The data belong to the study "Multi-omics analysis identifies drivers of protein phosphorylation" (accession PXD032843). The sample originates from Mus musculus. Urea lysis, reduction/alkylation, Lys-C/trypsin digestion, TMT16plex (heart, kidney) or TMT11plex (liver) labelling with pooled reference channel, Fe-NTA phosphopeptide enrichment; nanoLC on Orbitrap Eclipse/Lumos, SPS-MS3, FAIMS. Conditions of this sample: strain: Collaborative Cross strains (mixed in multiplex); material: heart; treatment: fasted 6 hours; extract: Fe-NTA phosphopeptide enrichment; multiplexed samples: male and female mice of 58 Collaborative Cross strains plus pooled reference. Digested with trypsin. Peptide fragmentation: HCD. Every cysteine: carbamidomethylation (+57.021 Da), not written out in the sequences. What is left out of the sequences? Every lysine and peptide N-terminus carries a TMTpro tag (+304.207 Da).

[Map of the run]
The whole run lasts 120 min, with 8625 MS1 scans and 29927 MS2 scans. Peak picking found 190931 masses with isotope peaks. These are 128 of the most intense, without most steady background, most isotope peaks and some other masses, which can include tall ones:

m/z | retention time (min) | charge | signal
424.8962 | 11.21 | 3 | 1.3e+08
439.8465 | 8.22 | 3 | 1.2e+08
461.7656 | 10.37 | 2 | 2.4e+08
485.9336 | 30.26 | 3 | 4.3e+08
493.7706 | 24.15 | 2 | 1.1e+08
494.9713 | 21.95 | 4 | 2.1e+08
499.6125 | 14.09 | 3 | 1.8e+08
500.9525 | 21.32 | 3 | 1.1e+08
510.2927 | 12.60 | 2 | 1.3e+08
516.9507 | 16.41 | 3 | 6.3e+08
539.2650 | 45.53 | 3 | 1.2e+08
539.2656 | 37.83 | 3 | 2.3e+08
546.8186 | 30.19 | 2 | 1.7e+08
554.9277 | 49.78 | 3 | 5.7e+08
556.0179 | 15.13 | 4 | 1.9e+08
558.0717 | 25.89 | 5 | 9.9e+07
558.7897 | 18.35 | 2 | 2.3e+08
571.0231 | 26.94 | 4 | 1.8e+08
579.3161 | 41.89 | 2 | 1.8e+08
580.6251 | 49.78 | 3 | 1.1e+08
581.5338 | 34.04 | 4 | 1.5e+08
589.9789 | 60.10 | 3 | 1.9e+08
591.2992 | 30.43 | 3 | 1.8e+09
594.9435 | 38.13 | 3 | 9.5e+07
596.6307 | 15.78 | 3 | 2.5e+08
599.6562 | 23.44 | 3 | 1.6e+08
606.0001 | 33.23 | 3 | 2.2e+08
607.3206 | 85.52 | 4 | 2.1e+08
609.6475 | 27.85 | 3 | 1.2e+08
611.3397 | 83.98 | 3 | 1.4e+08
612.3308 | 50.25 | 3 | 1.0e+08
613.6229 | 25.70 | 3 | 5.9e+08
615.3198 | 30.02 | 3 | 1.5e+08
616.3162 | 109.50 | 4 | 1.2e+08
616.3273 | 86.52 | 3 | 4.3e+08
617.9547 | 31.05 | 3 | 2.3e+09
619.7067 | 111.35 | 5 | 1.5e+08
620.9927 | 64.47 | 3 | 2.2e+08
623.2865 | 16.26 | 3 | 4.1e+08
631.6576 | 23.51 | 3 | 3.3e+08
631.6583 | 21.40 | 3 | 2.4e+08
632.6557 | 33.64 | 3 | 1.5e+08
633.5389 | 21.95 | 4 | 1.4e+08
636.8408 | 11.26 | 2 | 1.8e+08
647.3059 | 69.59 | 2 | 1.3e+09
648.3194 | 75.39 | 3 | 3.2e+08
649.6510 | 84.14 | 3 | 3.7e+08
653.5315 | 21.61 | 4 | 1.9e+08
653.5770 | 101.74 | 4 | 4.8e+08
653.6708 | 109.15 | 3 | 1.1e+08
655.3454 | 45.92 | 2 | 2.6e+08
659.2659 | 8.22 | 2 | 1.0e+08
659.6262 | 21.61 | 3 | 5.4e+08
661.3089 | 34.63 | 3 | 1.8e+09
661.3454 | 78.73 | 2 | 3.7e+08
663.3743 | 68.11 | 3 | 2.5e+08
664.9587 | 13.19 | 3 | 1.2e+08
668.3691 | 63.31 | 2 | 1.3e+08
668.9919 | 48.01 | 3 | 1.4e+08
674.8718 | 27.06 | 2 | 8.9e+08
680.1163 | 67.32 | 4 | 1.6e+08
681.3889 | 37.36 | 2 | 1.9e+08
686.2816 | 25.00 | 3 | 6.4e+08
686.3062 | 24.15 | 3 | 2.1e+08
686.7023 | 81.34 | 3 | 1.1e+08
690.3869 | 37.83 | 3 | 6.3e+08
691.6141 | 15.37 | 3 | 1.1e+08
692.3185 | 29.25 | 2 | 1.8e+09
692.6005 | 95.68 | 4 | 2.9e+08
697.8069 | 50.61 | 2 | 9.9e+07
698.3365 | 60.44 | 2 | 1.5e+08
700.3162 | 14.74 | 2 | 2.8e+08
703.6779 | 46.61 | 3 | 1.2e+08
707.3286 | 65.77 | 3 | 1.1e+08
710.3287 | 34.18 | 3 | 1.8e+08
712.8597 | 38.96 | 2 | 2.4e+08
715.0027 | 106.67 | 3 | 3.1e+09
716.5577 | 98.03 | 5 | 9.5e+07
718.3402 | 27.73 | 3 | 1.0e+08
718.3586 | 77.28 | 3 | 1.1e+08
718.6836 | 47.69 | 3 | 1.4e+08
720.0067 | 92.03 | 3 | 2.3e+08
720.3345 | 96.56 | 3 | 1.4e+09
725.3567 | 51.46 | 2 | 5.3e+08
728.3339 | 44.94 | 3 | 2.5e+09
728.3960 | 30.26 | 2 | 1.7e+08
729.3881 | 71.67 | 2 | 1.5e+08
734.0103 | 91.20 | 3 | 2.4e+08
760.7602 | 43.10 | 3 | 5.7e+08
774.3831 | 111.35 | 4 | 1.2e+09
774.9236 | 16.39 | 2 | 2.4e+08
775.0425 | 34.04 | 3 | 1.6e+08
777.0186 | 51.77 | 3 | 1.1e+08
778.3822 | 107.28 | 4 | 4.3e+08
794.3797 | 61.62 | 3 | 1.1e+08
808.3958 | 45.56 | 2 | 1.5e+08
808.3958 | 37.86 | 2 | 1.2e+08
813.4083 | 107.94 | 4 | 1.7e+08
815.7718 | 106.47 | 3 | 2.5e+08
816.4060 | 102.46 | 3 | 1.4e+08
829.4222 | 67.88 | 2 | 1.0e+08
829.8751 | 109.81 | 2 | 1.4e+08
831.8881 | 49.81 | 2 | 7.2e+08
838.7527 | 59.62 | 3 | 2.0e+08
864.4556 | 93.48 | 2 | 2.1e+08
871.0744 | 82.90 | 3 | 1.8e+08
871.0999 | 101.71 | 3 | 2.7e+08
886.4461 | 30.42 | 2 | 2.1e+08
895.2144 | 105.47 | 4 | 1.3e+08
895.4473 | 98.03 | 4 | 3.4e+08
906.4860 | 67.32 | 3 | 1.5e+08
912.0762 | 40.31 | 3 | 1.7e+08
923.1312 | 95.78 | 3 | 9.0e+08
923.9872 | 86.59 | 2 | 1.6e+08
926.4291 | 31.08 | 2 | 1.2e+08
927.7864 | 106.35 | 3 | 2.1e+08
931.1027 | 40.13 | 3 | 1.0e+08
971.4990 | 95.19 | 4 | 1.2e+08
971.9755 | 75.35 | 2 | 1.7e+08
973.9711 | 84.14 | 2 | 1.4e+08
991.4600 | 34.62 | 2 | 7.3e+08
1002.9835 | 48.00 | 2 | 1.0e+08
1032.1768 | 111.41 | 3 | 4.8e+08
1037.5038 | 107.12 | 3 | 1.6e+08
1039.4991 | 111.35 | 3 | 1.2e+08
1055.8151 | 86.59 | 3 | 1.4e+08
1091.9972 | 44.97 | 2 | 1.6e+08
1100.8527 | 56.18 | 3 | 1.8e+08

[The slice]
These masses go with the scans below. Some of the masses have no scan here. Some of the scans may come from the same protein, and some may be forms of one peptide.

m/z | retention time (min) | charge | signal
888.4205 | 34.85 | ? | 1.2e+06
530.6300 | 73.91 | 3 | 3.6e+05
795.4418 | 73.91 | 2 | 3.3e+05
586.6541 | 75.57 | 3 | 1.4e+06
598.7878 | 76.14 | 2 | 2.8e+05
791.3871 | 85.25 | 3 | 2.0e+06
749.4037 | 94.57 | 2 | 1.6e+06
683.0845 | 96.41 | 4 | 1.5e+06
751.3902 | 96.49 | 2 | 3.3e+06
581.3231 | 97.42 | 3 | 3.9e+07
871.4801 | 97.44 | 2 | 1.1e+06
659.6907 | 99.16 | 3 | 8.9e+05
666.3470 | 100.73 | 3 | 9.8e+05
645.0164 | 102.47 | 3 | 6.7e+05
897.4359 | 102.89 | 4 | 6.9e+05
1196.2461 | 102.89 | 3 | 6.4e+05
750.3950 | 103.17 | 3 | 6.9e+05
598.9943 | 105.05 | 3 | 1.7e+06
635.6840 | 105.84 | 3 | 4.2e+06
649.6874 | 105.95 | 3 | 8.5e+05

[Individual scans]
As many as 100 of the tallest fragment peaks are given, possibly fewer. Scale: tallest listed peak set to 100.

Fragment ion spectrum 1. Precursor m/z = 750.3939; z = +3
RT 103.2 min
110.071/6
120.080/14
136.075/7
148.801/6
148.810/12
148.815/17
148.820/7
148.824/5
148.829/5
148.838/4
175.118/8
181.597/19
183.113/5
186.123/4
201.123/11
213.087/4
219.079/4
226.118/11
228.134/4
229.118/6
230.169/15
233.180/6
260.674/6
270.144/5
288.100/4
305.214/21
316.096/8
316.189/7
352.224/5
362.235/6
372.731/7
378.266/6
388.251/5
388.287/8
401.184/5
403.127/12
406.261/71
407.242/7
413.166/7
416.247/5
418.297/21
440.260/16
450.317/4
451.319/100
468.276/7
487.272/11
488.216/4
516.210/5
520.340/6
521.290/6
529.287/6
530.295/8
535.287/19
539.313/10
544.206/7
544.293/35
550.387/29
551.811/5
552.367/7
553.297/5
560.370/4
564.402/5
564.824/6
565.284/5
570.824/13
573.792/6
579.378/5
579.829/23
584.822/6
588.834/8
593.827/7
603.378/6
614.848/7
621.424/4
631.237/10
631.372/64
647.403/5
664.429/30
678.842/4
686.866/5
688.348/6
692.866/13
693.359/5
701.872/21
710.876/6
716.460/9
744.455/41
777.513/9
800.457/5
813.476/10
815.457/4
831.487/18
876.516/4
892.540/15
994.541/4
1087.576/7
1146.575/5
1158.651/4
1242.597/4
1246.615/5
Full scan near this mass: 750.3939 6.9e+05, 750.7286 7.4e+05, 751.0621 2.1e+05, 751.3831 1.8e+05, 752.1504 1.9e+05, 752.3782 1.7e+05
Possible sequences:
  TPQISMS(ph)DIDLNVK (prob. 0.98)
From: AHNAK nucleoprotein (Ahnak, E9Q616)
Fragment assignments:
m/z 451.32: y1
m/z 550.39: y2
m/z 664.43: y3
m/z 777.51: y4
m/z 892.54: y5
m/z 406.26: b1
m/z 631.37: b3
m/z 744.46: b4
m/z 831.49: b5
m/z 647.40: y3-NH3
m/z 813.48: b5-H2O
m/z 1146.58: b8-H3PO4
m/z 378.27: a1
m/z 603.38: a3
m/z 716.46: a4
m/z 305.21: cleaved tag

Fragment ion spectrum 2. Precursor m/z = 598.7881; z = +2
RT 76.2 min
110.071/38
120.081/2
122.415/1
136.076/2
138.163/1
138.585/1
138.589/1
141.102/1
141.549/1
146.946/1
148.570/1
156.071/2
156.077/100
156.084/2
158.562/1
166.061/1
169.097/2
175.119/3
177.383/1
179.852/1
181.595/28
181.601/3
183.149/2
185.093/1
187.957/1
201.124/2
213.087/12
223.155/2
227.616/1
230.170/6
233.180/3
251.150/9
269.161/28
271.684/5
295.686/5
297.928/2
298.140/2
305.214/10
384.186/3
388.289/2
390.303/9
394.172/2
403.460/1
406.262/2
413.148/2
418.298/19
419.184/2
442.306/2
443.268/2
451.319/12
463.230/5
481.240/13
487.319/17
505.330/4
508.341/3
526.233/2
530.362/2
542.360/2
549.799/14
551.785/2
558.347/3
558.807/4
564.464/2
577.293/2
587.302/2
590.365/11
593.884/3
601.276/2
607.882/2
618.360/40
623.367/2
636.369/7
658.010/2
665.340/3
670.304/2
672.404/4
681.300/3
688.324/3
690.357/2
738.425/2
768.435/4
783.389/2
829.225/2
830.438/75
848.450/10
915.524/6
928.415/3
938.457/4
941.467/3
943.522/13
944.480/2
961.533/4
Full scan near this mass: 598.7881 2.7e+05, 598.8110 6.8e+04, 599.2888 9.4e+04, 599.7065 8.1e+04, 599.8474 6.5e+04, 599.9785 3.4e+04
Possible sequences:
  IS(ph)MPDLH (prob. 0.99)
From: AHNAK nucleoprotein (Ahnak, E9Q616)
Fragment assignments:
m/z 156.08: y1
m/z 269.16: y2
m/z 384.19: y3
m/z 481.24: y4
m/z 418.30: b1
m/z 928.42: b5
m/z 251.15: y2-H2O
m/z 463.23: y4-H2O
m/z 681.30: y6-H3PO4
m/z 487.32: b2-H3PO4
m/z 618.36: b3-H3PO4
m/z 830.44: b5-H3PO4
m/z 943.52: b6-H3PO4
m/z 390.30: a1
m/z 549.80: prec-H3PO4²⁺
m/z 185.09: int. PD-CO
m/z 213.09: int. PD
m/z 110.07: Imm-H
m/z 305.21: cleaved tag

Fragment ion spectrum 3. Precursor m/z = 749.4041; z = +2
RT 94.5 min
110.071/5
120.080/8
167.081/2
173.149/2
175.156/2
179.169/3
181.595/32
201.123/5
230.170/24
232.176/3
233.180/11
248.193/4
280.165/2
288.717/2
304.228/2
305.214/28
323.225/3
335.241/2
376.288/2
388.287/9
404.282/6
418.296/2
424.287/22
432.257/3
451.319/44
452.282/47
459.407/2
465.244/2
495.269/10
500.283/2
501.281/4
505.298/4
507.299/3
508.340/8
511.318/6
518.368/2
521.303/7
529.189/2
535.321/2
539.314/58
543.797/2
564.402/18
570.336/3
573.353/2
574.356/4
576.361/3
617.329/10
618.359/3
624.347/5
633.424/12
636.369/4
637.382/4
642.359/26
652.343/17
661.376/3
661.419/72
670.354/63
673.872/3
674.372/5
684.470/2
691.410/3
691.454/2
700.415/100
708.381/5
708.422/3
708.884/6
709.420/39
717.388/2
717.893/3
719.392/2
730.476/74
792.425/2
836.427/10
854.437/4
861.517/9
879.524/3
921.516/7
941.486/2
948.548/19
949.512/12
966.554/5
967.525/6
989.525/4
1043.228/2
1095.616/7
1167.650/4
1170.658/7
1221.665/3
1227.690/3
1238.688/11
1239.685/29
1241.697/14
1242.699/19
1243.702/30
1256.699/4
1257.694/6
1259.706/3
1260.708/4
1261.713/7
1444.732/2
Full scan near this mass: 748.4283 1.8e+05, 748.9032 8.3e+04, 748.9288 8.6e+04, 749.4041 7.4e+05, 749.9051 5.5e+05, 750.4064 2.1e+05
Possible sequences:
  FSMPS(ph)LK (prob. 0.85)
From: AHNAK nucleoprotein (Ahnak, E9Q616)
Fragment assignments:
m/z 451.32: y1
m/z 564.40: y2
m/z 452.28: b1
m/z 539.31: b2
m/z 670.35: b3
m/z 633.42: y3-H3PO4
m/z 730.48: y4-H3PO4
m/z 861.52: y5-H3PO4
m/z 941.49: y5-H2O
m/z 948.55: y6-H3PO4
m/z 521.30: b2-H2O
m/z 652.34: b3-H2O
m/z 836.43: b5-H3PO4
m/z 949.51: b6-H3PO4
m/z 424.29: a1
m/z 511.32: a2
m/z 642.36: a3
m/z 700.42: prec-H3PO4²⁺
m/z 120.08: Imm-F
m/z 305.21: cleaved tag

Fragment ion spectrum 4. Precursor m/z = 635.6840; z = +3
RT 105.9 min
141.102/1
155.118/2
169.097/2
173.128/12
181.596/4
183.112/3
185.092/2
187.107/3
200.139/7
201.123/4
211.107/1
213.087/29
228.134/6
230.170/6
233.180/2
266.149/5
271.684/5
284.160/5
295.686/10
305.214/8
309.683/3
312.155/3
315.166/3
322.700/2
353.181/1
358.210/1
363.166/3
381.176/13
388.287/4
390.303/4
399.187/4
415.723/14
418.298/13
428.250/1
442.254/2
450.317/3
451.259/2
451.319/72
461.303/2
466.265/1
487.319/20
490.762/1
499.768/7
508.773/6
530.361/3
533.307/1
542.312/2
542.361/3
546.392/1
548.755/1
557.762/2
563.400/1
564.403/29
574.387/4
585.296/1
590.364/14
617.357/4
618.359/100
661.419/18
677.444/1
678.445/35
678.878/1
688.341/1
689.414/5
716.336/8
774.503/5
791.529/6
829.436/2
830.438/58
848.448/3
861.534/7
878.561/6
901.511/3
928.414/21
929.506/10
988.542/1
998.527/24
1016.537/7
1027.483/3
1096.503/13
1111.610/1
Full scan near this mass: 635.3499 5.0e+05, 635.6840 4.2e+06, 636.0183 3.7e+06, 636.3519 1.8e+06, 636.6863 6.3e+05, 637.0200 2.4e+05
Possible sequences:
  IS(ph)MPDVSLNLK (prob. 0.99)
From: AHNAK nucleoprotein (Ahnak, E9Q616)
Fragment assignments:
m/z 451.32: y1
m/z 564.40: y2
m/z 678.45: y3
m/z 791.53: y4
m/z 878.56: y5
m/z 418.30: b1
m/z 585.30: b2
m/z 716.34: b3
m/z 928.41: b5
m/z 1027.48: b6
m/z 546.39: y2-H2O
m/z 661.42: y3-NH3
m/z 774.50: y4-NH3
m/z 861.53: y5-NH3
m/z 487.32: b2-H3PO4
m/z 618.36: b3-H3PO4
m/z 830.44: b5-H3PO4
m/z 929.51: b6-H3PO4
m/z 1016.54: b7-H3PO4
m/z 1096.50: b7-H2O
m/z 390.30: a1
m/z 688.34: a3
m/z 169.10: int. VS-H2O
m/z 173.13: int. SL-CO
m/z 183.11: int. SL-H2O
m/z 185.09: int. PD-CO
m/z 187.11: int. VS
m/z 200.14: int. LN-CO
m/z 201.12: int. SL
m/z 213.09: int. PD
m/z 228.13: int. LN
m/z 312.16: int. PDV
m/z 315.17: int. SLN
m/z 399.19: int. PDVS
m/z 428.25: int. SLNL
m/z 305.21: cleaved tag

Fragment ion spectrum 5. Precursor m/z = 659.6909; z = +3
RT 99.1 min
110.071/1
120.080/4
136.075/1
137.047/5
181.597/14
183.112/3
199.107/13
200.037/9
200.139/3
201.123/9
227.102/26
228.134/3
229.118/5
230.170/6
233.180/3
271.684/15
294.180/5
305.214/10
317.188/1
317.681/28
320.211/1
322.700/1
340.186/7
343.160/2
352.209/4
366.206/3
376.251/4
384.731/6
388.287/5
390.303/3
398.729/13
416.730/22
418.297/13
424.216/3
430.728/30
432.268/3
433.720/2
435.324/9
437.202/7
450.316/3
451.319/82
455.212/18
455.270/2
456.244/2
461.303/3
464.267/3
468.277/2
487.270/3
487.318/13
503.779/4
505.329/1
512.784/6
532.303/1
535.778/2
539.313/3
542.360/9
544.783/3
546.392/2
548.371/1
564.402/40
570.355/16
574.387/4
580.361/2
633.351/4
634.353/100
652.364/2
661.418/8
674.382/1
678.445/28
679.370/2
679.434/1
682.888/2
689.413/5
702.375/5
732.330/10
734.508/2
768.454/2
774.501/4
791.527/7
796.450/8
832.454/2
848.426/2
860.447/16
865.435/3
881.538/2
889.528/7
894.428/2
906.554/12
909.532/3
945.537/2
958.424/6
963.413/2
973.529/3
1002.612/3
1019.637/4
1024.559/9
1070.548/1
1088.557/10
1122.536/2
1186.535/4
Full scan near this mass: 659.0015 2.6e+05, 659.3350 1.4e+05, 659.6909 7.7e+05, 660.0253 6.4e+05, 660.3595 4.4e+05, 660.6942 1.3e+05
Possible sequences:
  IS(ph)M(ox)PEIDLNLK (prob. 0.99)
From: AHNAK nucleoprotein (Ahnak, E9Q616)
Fragment assignments:
m/z 451.32: y1
m/z 564.40: y2
m/z 678.45: y3
m/z 791.53: y4
m/z 906.55: y5
m/z 1019.64: y6
m/z 418.30: b1
m/z 732.33: b3
m/z 958.42: b5
m/z 1186.54: b7
m/z 546.39: y2-H2O
m/z 661.42: y3-NH3
m/z 774.50: y4-NH3
m/z 889.53: y5-NH3
m/z 1002.61: y6-NH3
m/z 487.32: b2-H3PO4
m/z 634.35: b3-H3PO4
m/z 860.45: b5-H3PO4
m/z 894.43: b5-CH4SO
m/z 973.53: b6-H3PO4
m/z 1088.56: b7-H3PO4
m/z 1122.54: b7-CH4SO
m/z 390.30: a1
m/z 199.11: int. PE-CO
m/z 200.14: int. LN-CO
m/z 201.12: int. ID-CO
m/z 227.10: int. PE
m/z 228.13: int. LN
m/z 229.12: int. ID
m/z 340.19: int. PEI
m/z 343.16: int. DLN
m/z 455.21: int. PEID
m/z 456.24: int. IDLN
m/z 305.21: cleaved tag

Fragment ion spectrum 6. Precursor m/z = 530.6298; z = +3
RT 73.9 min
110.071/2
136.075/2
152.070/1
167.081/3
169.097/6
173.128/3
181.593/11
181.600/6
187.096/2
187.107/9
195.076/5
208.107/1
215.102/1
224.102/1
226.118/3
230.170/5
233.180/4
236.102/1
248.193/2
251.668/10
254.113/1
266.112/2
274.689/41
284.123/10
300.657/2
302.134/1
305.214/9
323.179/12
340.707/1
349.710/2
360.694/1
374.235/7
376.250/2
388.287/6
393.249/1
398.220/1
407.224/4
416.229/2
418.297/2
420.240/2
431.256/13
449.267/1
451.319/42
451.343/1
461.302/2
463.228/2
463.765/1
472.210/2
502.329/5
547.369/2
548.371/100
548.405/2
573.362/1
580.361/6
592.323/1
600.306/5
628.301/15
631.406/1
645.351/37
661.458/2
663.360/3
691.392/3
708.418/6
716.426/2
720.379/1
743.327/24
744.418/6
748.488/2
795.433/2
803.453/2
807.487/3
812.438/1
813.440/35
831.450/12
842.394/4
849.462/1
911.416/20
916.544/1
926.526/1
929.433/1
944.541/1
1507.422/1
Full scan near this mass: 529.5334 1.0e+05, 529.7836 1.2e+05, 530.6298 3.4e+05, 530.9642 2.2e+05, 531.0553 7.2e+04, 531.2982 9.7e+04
Possible sequences:
  S(ph)GVDVSLPK (prob. 0.99)
From: AHNAK nucleoprotein (Ahnak, E9Q616)
Fragment assignments:
m/z 451.32: y1
m/z 548.37: y2
m/z 274.69: y2²⁺
m/z 661.46: y3
m/z 748.49: y4
m/z 472.21: b1
m/z 628.30: b3
m/z 743.33: b4
m/z 842.39: b5
m/z 929.43: b6
m/z 431.26: b2-H3PO4
m/z 645.35: b4-H3PO4
m/z 744.42: b5-H3PO4
m/z 831.45: b6-H3PO4
m/z 911.42: b6-H2O
m/z 944.54: b7-H3PO4
m/z 600.31: a3
m/z 169.10: int. VS-H2O
m/z 187.11: int. VS
m/z 215.10: int. VD
m/z 284.12: int. DVS-H2O
m/z 302.13: int. DVS
m/z 305.21: cleaved tag

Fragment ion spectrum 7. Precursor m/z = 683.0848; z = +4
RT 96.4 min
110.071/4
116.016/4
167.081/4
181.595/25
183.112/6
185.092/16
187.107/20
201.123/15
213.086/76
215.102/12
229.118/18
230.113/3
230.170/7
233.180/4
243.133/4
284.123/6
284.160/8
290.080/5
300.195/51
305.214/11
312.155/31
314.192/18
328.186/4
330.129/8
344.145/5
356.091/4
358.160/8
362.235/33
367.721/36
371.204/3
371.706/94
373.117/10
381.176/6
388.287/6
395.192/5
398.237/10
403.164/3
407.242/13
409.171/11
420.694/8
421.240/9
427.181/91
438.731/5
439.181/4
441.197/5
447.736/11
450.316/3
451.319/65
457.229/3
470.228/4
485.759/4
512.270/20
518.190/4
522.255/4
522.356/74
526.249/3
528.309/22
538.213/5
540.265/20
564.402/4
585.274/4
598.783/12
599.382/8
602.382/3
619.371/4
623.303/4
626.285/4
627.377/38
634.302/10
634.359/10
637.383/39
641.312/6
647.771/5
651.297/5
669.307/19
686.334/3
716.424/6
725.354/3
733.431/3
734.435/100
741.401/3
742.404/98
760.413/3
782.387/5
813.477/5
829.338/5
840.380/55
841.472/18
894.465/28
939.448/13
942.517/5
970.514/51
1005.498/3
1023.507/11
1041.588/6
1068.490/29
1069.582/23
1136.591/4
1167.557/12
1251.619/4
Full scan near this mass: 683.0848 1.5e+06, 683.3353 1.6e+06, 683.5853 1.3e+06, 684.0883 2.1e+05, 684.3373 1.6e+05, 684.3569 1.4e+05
Possible sequences:
  GPS(ph)VDVEVPDVDLECPDAK (prob. 0.99)
From: AHNAK nucleoprotein (Ahnak, E9Q616)
Fragment assignments:
m/z 451.32: y1
m/z 522.36: y2
m/z 637.38: y3
m/z 734.44: y4
m/z 367.72: y4²⁺
m/z 894.47: y5
m/z 447.74: y5²⁺
m/z 1023.51: y6
m/z 1136.59: y7
m/z 1251.62: y8
m/z 362.24: b1
m/z 626.29: b3
m/z 725.35: b4
m/z 840.38: b5
m/z 939.45: b6
m/z 1068.49: b7
m/z 1167.56: b8
m/z 619.37: y3-H2O
m/z 716.42: y4-H2O
m/z 438.73: y5-H2O²⁺
m/z 1005.50: y6-H2O
m/z 528.31: b3-H3PO4
m/z 627.38: b4-H3PO4
m/z 742.40: b5-H3PO4
m/z 841.47: b6-H3PO4
m/z 970.51: b7-H3PO4
m/z 1069.58: b8-H3PO4
m/z 185.09: int. PD-CO
m/z 187.11: int. VD-CO
m/z 201.12: int. VE-CO
m/z 213.09: int. PD
m/z 215.10: int. VD
m/z 229.12: int. VE
m/z 243.13: int. LE
m/z 284.12: int. PDA
m/z 290.08: int. EC
m/z 312.16: int. VPD
m/z 328.19: int. VEV
m/z 330.13: int. DVD
m/z 344.15: int. DVE
m/z 358.16: int. DLE
m/z 373.12: int. CPD
m/z 403.16: int. LEC
m/z 427.18: int. PDVD
m/z 441.20: int. EVPD
m/z 457.23: int. VDLE
m/z 518.19: int. DLEC
m/z 540.27: int. PDVDL
m/z 669.31: int. PDVDLE
m/z 305.21: cleaved tag

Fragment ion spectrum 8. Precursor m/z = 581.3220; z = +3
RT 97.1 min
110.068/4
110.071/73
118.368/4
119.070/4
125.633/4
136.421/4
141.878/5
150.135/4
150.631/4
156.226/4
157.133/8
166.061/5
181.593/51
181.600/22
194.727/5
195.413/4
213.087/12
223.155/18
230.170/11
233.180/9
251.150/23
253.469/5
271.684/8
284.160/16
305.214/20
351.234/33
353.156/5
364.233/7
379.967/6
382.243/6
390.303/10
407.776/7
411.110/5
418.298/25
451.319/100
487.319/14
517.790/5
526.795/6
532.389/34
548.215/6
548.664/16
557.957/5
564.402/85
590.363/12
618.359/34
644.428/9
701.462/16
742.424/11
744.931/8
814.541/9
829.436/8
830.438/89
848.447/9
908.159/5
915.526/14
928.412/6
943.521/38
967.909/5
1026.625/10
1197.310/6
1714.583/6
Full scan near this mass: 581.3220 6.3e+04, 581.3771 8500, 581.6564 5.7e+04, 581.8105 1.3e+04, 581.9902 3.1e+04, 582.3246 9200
Compared with scan 2, the neutral mass is about 545.38 Da heavier. Recurring here: that scan's b1 and b5. Moved by the same mass: scan 2's y1 to 701.46 (y3 here), y2 to 814.54 (y4 here), y4 to 1026.63 (y6 here).
Possible sequences:
  IS(ph)MPDLHLK (prob. 0.99)
From: AHNAK nucleoprotein (Ahnak, E9Q616)
Fragment assignments:
m/z 451.32: y1
m/z 564.40: y2
m/z 701.46: y3
m/z 351.23: y3²⁺
m/z 814.54: y4
m/z 407.78: y4²⁺
m/z 1026.63: y6
m/z 418.30: b1
m/z 928.41: b5
m/z 487.32: b2-H3PO4
m/z 618.36: b3-H3PO4
m/z 830.44: b5-H3PO4
m/z 943.52: b6-H3PO4
m/z 390.30: a1
m/z 548.66: prec-H3PO4³⁺
m/z 213.09: int. PD
m/z 223.16: int. LH-CO
m/z 251.15: int. LH
m/z 364.23: int. LHL
m/z 110.07: Imm-H
m/z 305.21: cleaved tag

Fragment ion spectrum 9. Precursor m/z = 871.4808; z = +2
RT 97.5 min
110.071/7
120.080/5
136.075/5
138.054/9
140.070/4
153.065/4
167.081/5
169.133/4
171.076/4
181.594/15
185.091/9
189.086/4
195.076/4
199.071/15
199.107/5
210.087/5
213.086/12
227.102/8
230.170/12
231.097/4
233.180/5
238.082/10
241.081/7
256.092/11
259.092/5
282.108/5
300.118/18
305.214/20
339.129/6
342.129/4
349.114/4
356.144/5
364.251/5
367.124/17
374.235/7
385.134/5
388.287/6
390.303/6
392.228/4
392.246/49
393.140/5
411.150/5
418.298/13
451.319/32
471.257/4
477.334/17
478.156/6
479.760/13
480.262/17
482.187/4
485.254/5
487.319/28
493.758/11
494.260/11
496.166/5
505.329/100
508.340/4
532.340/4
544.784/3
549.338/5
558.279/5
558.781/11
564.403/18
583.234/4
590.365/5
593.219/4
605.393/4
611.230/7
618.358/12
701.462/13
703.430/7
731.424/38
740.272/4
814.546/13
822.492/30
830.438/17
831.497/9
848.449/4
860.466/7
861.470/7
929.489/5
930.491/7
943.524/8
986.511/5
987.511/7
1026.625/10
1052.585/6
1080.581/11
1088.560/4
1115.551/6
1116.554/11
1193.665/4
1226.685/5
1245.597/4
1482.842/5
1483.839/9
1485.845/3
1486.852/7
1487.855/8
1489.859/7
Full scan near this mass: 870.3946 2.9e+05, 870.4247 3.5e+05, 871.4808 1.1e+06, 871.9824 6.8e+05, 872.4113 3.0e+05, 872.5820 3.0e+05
Same neutral mass as scan 8, at another charge and at about the same time. Recurring here: scan 8's b1, y1, y2, y3, y4 and y6.
Possible sequences:
  IS(ph)MPDLHLK (prob. 0.99)
From: AHNAK nucleoprotein (Ahnak, E9Q616)
Fragment assignments:
m/z 451.32: y1
m/z 564.40: y2
m/z 701.46: y3
m/z 814.55: y4
m/z 1026.63: y6
m/z 418.30: b1
m/z 1226.69: y8-H3PO4
m/z 487.32: b2-H3PO4
m/z 618.36: b3-H3PO4
m/z 830.44: b5-H3PO4
m/z 943.52: b6-H3PO4
m/z 1080.58: b7-H3PO4
m/z 1193.67: b8-H3PO4
m/z 390.30: a1
m/z 822.49: prec-H3PO4²⁺
m/z 110.07: Imm-H
m/z 305.21: cleaved tag

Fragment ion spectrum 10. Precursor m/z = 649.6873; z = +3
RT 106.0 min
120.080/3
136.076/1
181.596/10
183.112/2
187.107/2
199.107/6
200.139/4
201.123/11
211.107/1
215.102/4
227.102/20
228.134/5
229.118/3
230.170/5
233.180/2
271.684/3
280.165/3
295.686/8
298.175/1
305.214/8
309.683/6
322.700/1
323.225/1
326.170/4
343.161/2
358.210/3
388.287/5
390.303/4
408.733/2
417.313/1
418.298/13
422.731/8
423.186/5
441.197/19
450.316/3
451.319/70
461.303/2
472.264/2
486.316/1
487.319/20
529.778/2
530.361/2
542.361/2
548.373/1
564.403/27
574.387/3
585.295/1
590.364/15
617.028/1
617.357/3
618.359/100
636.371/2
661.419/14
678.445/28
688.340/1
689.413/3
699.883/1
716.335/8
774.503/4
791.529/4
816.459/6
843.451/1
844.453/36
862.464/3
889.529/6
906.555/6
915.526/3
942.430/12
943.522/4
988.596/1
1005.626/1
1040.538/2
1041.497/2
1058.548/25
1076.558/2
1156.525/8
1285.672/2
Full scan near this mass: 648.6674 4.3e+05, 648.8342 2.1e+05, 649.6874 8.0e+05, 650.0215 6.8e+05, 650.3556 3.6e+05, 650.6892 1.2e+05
Possible sequences:
  IS(ph)MPEVDLNLK (prob. 0.99)
From: AHNAK nucleoprotein (Ahnak, E9Q616)
Fragment assignments:
m/z 451.32: y1
m/z 564.40: y2
m/z 678.45: y3
m/z 791.53: y4
m/z 906.56: y5
m/z 1005.63: y6
m/z 418.30: b1
m/z 585.30: b2
m/z 716.34: b3
m/z 942.43: b5
m/z 1041.50: b6
m/z 1156.53: b7
m/z 661.42: y3-NH3
m/z 774.50: y4-NH3
m/z 889.53: y5-NH3
m/z 988.60: y6-NH3
m/z 487.32: b2-H3PO4
m/z 618.36: b3-H3PO4
m/z 844.45: b5-H3PO4
m/z 943.52: b6-H3PO4
m/z 1058.55: b7-H3PO4
m/z 1285.67: b9-H3PO4
m/z 390.30: a1
m/z 688.34: a3
m/z 617.03: prec-H3PO4³⁺
m/z 187.11: int. VD-CO
m/z 199.11: int. PE-CO
m/z 200.14: int. LN-CO
m/z 201.12: int. EV-CO
m/z 211.11: int. EV-H2O
m/z 215.10: int. VD
m/z 227.10: int. PE
m/z 228.13: int. LN
m/z 229.12: int. EV
m/z 326.17: int. PEV
m/z 343.16: int. DLN
m/z 441.20: int. PEVD
m/z 305.21: cleaved tag

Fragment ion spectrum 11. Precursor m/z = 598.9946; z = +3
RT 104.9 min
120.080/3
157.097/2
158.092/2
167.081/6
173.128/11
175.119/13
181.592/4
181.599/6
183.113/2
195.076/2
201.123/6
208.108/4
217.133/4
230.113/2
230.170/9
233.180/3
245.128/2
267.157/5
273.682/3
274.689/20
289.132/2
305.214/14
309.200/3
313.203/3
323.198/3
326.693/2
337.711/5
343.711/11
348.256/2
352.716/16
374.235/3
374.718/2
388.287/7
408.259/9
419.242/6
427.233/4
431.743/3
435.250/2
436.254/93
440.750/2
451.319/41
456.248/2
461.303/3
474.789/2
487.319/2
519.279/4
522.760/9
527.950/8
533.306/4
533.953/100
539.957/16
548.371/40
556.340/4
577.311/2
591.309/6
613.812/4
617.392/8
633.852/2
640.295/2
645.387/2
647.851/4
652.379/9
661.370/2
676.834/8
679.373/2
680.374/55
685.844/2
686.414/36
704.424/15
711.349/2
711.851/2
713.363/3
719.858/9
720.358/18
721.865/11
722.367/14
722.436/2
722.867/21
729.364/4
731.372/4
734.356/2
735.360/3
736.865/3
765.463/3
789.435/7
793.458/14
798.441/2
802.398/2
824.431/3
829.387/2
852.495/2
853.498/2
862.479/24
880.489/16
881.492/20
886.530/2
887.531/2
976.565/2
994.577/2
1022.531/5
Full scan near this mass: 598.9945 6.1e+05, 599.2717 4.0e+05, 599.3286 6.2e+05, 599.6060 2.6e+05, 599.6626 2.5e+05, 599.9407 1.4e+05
Possible sequences:
  MPFLSISS(ph)PK (prob. 0.98)
From: AHNAK nucleoprotein (Ahnak, E9Q616)
Fragment assignments:
m/z 451.32: y1
m/z 548.37: y2
m/z 274.69: y2²⁺
m/z 802.40: y4
m/z 436.25: b1
m/z 533.31: b2
m/z 680.37: b3
m/z 793.46: b4
m/z 880.49: b5
m/z 617.39: y3-H3PO4
m/z 309.20: y3-H3PO4²⁺
m/z 704.42: y4-H3PO4
m/z 352.72: y4-H3PO4²⁺
m/z 862.48: b5-H2O
m/z 408.26: a1
m/z 652.38: a3
m/z 765.46: a4
m/z 852.50: a5
m/z 173.13: int. LS-CO
m/z 183.11: int. LS-H2O
m/z 201.12: int. LS
m/z 217.13: int. PF-CO
m/z 245.13: int. PF
m/z 120.08: Imm-F
m/z 305.21: cleaved tag

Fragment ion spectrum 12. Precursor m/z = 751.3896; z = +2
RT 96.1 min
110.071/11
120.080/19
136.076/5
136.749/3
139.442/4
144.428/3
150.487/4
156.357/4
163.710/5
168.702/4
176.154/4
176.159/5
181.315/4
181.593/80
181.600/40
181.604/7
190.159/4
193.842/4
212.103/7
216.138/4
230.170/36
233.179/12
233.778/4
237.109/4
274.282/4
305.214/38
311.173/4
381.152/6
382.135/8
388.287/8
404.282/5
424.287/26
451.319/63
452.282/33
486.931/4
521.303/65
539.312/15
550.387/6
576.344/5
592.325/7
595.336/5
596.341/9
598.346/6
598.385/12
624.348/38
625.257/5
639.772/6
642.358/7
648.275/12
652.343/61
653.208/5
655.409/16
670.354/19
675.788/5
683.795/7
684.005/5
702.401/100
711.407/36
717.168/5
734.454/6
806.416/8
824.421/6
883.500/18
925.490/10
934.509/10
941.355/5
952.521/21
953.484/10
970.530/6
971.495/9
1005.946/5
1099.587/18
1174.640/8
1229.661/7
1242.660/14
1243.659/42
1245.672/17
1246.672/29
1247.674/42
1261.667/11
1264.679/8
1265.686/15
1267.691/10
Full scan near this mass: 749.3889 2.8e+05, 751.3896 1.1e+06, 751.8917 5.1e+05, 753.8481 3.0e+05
Possible sequences:
  FS(ph)MPGFK (prob. 0.99)
From: AHNAK nucleoprotein (Ahnak, E9Q616)
Fragment assignments:
m/z 451.32: y1
m/z 598.39: y2
m/z 655.41: y3
m/z 883.50: y5
m/z 452.28: b1
m/z 734.45: y4-H2O
m/z 952.52: y6-H3PO4
m/z 521.30: b2-H3PO4
m/z 652.34: b3-H3PO4
m/z 806.42: b5-H3PO4
m/z 953.48: b6-H3PO4
m/z 424.29: a1
m/z 702.40: prec-H3PO4²⁺
m/z 120.08: Imm-F
m/z 305.21: cleaved tag

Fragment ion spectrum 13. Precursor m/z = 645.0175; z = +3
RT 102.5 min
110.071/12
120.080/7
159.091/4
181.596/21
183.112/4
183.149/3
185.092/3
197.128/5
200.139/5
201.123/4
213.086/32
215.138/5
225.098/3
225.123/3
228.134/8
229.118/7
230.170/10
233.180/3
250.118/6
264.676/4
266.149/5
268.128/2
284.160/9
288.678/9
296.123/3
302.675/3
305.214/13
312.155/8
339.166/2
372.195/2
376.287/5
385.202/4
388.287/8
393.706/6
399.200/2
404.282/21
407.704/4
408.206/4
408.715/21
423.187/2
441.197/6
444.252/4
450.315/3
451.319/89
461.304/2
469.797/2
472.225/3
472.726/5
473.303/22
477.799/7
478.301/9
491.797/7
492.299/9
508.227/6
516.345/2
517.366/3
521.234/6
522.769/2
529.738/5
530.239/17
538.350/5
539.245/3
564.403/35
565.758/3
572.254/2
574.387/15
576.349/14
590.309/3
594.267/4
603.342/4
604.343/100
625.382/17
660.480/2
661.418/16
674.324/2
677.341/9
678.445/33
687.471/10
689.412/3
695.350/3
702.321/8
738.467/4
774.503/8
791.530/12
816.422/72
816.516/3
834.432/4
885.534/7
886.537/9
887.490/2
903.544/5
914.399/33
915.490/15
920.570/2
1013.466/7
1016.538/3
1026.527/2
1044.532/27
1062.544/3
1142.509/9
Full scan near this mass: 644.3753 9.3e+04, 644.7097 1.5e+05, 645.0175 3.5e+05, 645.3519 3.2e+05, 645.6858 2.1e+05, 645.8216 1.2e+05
Possible sequences:
  VS(ph)MPDVELNLK (prob. 0.99)
From: AHNAK nucleoprotein (Ahnak, E9Q616)
Fragment assignments:
m/z 451.32: y1
m/z 564.40: y2
m/z 678.45: y3
m/z 791.53: y4
m/z 920.57: y5
m/z 404.28: b1
m/z 702.32: b3
m/z 914.40: b5
m/z 1013.47: b6
m/z 1142.51: b7
m/z 661.42: y3-NH3
m/z 774.50: y4-NH3
m/z 903.54: y5-NH3
m/z 473.30: b2-H3PO4
m/z 604.34: b3-H3PO4
m/z 816.42: b5-H3PO4
m/z 915.49: b6-H3PO4
m/z 1044.53: b7-H3PO4
m/z 376.29: a1
m/z 674.32: a3
m/z 185.09: int. PD-CO
m/z 200.14: int. LN-CO
m/z 201.12: int. VE-CO
m/z 213.09: int. PD
m/z 228.13: int. LN
m/z 229.12: int. VE
m/z 312.16: int. PDV
m/z 441.20: int. PDVE
m/z 305.21: cleaved tag

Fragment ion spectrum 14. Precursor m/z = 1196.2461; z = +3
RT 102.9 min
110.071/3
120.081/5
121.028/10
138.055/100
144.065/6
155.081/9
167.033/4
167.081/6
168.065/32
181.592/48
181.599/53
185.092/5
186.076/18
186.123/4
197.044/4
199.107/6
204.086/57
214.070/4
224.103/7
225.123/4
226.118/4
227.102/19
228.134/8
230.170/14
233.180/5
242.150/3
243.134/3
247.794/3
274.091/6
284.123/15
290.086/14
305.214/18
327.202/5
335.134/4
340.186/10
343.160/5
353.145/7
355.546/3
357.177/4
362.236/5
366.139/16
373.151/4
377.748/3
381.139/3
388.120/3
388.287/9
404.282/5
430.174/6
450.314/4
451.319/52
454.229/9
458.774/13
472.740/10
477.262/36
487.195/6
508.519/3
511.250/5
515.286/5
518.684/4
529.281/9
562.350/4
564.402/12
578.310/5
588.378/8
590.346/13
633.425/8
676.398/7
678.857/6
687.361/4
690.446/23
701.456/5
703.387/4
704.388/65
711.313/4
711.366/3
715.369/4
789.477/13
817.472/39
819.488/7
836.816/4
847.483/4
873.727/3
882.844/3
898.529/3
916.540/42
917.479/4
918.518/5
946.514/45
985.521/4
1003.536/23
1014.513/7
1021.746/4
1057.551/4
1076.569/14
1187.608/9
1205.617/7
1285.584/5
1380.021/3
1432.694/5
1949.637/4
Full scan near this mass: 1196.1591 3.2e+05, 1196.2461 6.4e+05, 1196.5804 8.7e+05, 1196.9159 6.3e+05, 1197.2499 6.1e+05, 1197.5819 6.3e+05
Possible sequences:
  GDINIEGPSMNIEGPELNVECPEGS(ph)LK (prob. 0.99)
From: AHNAK nucleoprotein (Ahnak, E9Q616)
Fragment assignments:
m/z 451.32: y1
m/z 564.40: y2
m/z 1014.51: y6
m/z 362.24: b1
m/z 477.26: b2
m/z 590.35: b3
m/z 704.39: b4
m/z 817.47: b5
m/z 946.51: b6
m/z 1003.54: b7
m/z 1432.69: b11
m/z 633.43: y3-H3PO4
m/z 690.45: y4-H3PO4
m/z 819.49: y5-H3PO4
m/z 916.54: y6-H3PO4
m/z 458.77: y6-H3PO4²⁺
m/z 1076.57: y7-H3PO4
m/z 1205.62: y8-H3PO4
m/z 1285.58: y8-H2O
m/z 687.36: b4-NH3
m/z 985.52: b7-H2O
m/z 562.35: a3
m/z 676.40: a4
m/z 789.48: a5
m/z 918.52: a6
m/z 284.12: int. EGP
m/z 327.20: int. LNV
m/z 340.19: int. PEL
m/z 343.16: int. DIN
m/z 357.18: int. NIE
m/z 373.15: int. GPSM
m/z 430.17: int. PSMN
m/z 454.23: int. PELN
m/z 305.21: cleaved tag

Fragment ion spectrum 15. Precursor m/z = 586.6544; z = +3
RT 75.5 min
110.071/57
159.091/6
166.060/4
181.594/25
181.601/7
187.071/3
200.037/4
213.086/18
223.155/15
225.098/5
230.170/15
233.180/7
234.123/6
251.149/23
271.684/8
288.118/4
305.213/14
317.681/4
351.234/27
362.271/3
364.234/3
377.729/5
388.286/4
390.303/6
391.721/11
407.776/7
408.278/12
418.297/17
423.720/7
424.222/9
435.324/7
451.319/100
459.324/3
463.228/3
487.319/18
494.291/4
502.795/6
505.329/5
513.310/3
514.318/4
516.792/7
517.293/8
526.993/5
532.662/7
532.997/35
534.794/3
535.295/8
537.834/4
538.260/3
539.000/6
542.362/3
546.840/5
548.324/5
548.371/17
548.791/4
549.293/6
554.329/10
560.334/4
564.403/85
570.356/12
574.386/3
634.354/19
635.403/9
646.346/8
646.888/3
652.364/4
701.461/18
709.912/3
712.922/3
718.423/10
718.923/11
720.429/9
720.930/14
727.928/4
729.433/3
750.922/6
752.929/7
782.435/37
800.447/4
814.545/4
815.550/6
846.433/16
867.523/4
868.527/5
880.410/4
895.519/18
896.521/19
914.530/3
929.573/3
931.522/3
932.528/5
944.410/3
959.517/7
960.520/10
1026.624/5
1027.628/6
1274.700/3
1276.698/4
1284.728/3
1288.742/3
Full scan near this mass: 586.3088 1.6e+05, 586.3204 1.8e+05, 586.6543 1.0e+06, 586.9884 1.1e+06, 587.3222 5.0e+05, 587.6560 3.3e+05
Compared with scan 9, this peptide measures about 15.99 Da heavier. Shared peaks include scan 9's b1, y1, y2, y3, y4 and y6.
Possible sequences:
  IS(ph)M(ox)PDLHLK (prob. 0.99)
From: AHNAK nucleoprotein (Ahnak, E9Q616)
Fragment assignments:
m/z 451.32: y1
m/z 564.40: y2
m/z 701.46: y3
m/z 351.23: y3²⁺
m/z 814.55: y4
m/z 407.78: y4²⁺
m/z 929.57: y5
m/z 1026.62: y6
m/z 418.30: b1
m/z 944.41: b5
m/z 487.32: b2-H3PO4
m/z 634.35: b3-H3PO4
m/z 846.43: b5-H3PO4
m/z 880.41: b5-CH4SO
m/z 959.52: b6-H3PO4
m/z 548.79: b7-H3PO4²⁺
m/z 390.30: a1
m/z 364.23: int. LHL
m/z 463.23: int. PDLH
m/z 110.07: Imm-H
m/z 305.21: cleaved tag
m/z 1027.63: y6 13C

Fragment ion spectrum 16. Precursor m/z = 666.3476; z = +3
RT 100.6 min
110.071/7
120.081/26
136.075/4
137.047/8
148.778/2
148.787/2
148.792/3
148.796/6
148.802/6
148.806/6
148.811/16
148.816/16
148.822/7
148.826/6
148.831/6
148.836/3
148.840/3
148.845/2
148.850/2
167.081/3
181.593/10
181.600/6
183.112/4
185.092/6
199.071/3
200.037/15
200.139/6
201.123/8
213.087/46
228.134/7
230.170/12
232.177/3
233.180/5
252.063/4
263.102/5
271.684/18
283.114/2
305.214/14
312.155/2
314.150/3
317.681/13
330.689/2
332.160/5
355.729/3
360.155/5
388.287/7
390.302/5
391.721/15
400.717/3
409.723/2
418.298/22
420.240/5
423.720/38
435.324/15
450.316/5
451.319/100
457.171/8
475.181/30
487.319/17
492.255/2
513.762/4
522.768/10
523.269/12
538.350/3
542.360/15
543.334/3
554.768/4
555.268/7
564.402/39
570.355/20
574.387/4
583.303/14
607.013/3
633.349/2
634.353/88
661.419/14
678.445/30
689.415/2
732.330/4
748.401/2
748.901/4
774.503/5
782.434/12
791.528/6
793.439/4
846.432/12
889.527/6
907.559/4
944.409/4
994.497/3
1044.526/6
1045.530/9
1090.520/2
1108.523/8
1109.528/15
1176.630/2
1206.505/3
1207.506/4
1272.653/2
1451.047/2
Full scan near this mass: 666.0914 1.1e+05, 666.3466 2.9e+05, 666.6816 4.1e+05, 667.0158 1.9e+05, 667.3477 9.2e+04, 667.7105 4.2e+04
Possible sequences:
  IS(ph)M(ox)PDFDLNLK (prob. 0.99)
From: AHNAK nucleoprotein (Ahnak, E9Q616)
Fragment assignments:
m/z 451.32: y1
m/z 564.40: y2
m/z 678.45: y3
m/z 791.53: y4
m/z 633.35: y8²⁺
m/z 418.30: b1
m/z 732.33: b3
m/z 944.41: b5
m/z 1206.51: b7
m/z 661.42: y3-NH3
m/z 774.50: y4-NH3
m/z 889.53: y5-NH3
m/z 487.32: b2-H3PO4
m/z 634.35: b3-H3PO4
m/z 846.43: b5-H3PO4
m/z 1108.52: b7-H3PO4
m/z 390.30: a1
m/z 360.16: int. PDF
m/z 475.18: int. PDFD
m/z 120.08: Imm-F
m/z 305.21: cleaved tag
m/z 1207.51: b7 13C

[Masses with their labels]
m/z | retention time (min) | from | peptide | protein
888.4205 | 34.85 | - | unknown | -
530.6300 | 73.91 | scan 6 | S(ph)GVDVSLPK | Ahnak
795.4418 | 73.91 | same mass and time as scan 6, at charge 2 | S(ph)GVDVSLPK | Ahnak
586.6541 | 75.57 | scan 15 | IS(ph)M(ox)PDLHLK | Ahnak
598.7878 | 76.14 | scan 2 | IS(ph)MPDLH | Ahnak
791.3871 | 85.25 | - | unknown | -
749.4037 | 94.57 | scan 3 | FSMPS(ph)LK | Ahnak
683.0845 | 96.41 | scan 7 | GPS(ph)VDVEVPDVDLECPDAK | Ahnak
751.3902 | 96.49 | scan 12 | FS(ph)MPGFK | Ahnak
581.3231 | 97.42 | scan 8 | IS(ph)MPDLHLK | Ahnak
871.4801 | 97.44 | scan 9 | IS(ph)MPDLHLK | Ahnak
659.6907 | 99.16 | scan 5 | IS(ph)M(ox)PEIDLNLK | Ahnak
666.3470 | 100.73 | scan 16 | IS(ph)M(ox)PDFDLNLK | Ahnak
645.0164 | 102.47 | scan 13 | VS(ph)MPDVELNLK | Ahnak
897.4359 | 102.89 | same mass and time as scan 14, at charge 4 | GDINIEGPSMNIEGPELNVECPEGS(ph)LK | Ahnak
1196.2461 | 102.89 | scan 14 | GDINIEGPSMNIEGPELNVECPEGS(ph)LK | Ahnak
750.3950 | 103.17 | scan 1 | TPQISMS(ph)DIDLNVK | Ahnak
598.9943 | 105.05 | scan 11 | MPFLSISS(ph)PK | Ahnak
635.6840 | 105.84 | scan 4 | IS(ph)MPDVSLNLK | Ahnak
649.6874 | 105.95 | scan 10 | IS(ph)MPEVDLNLK | Ahnak

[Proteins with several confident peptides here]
- Scans 1, 2, 3, 4, 5, 6, 7, 8, 9, 10, 11, 12, 13, 14, 15 and 16: 14 peptides of AHNAK nucleoprotein (Ahnak, E9Q616). These scans cover residues 1005-1011, 1261-1267, 1320-1328, 1572-1582, 1714-1722, 1998-2016, 3021-3031, 3133-3153, 3229-3255, 4237-4247, 4294-4307 and 4371-4381 of its 5656 residues.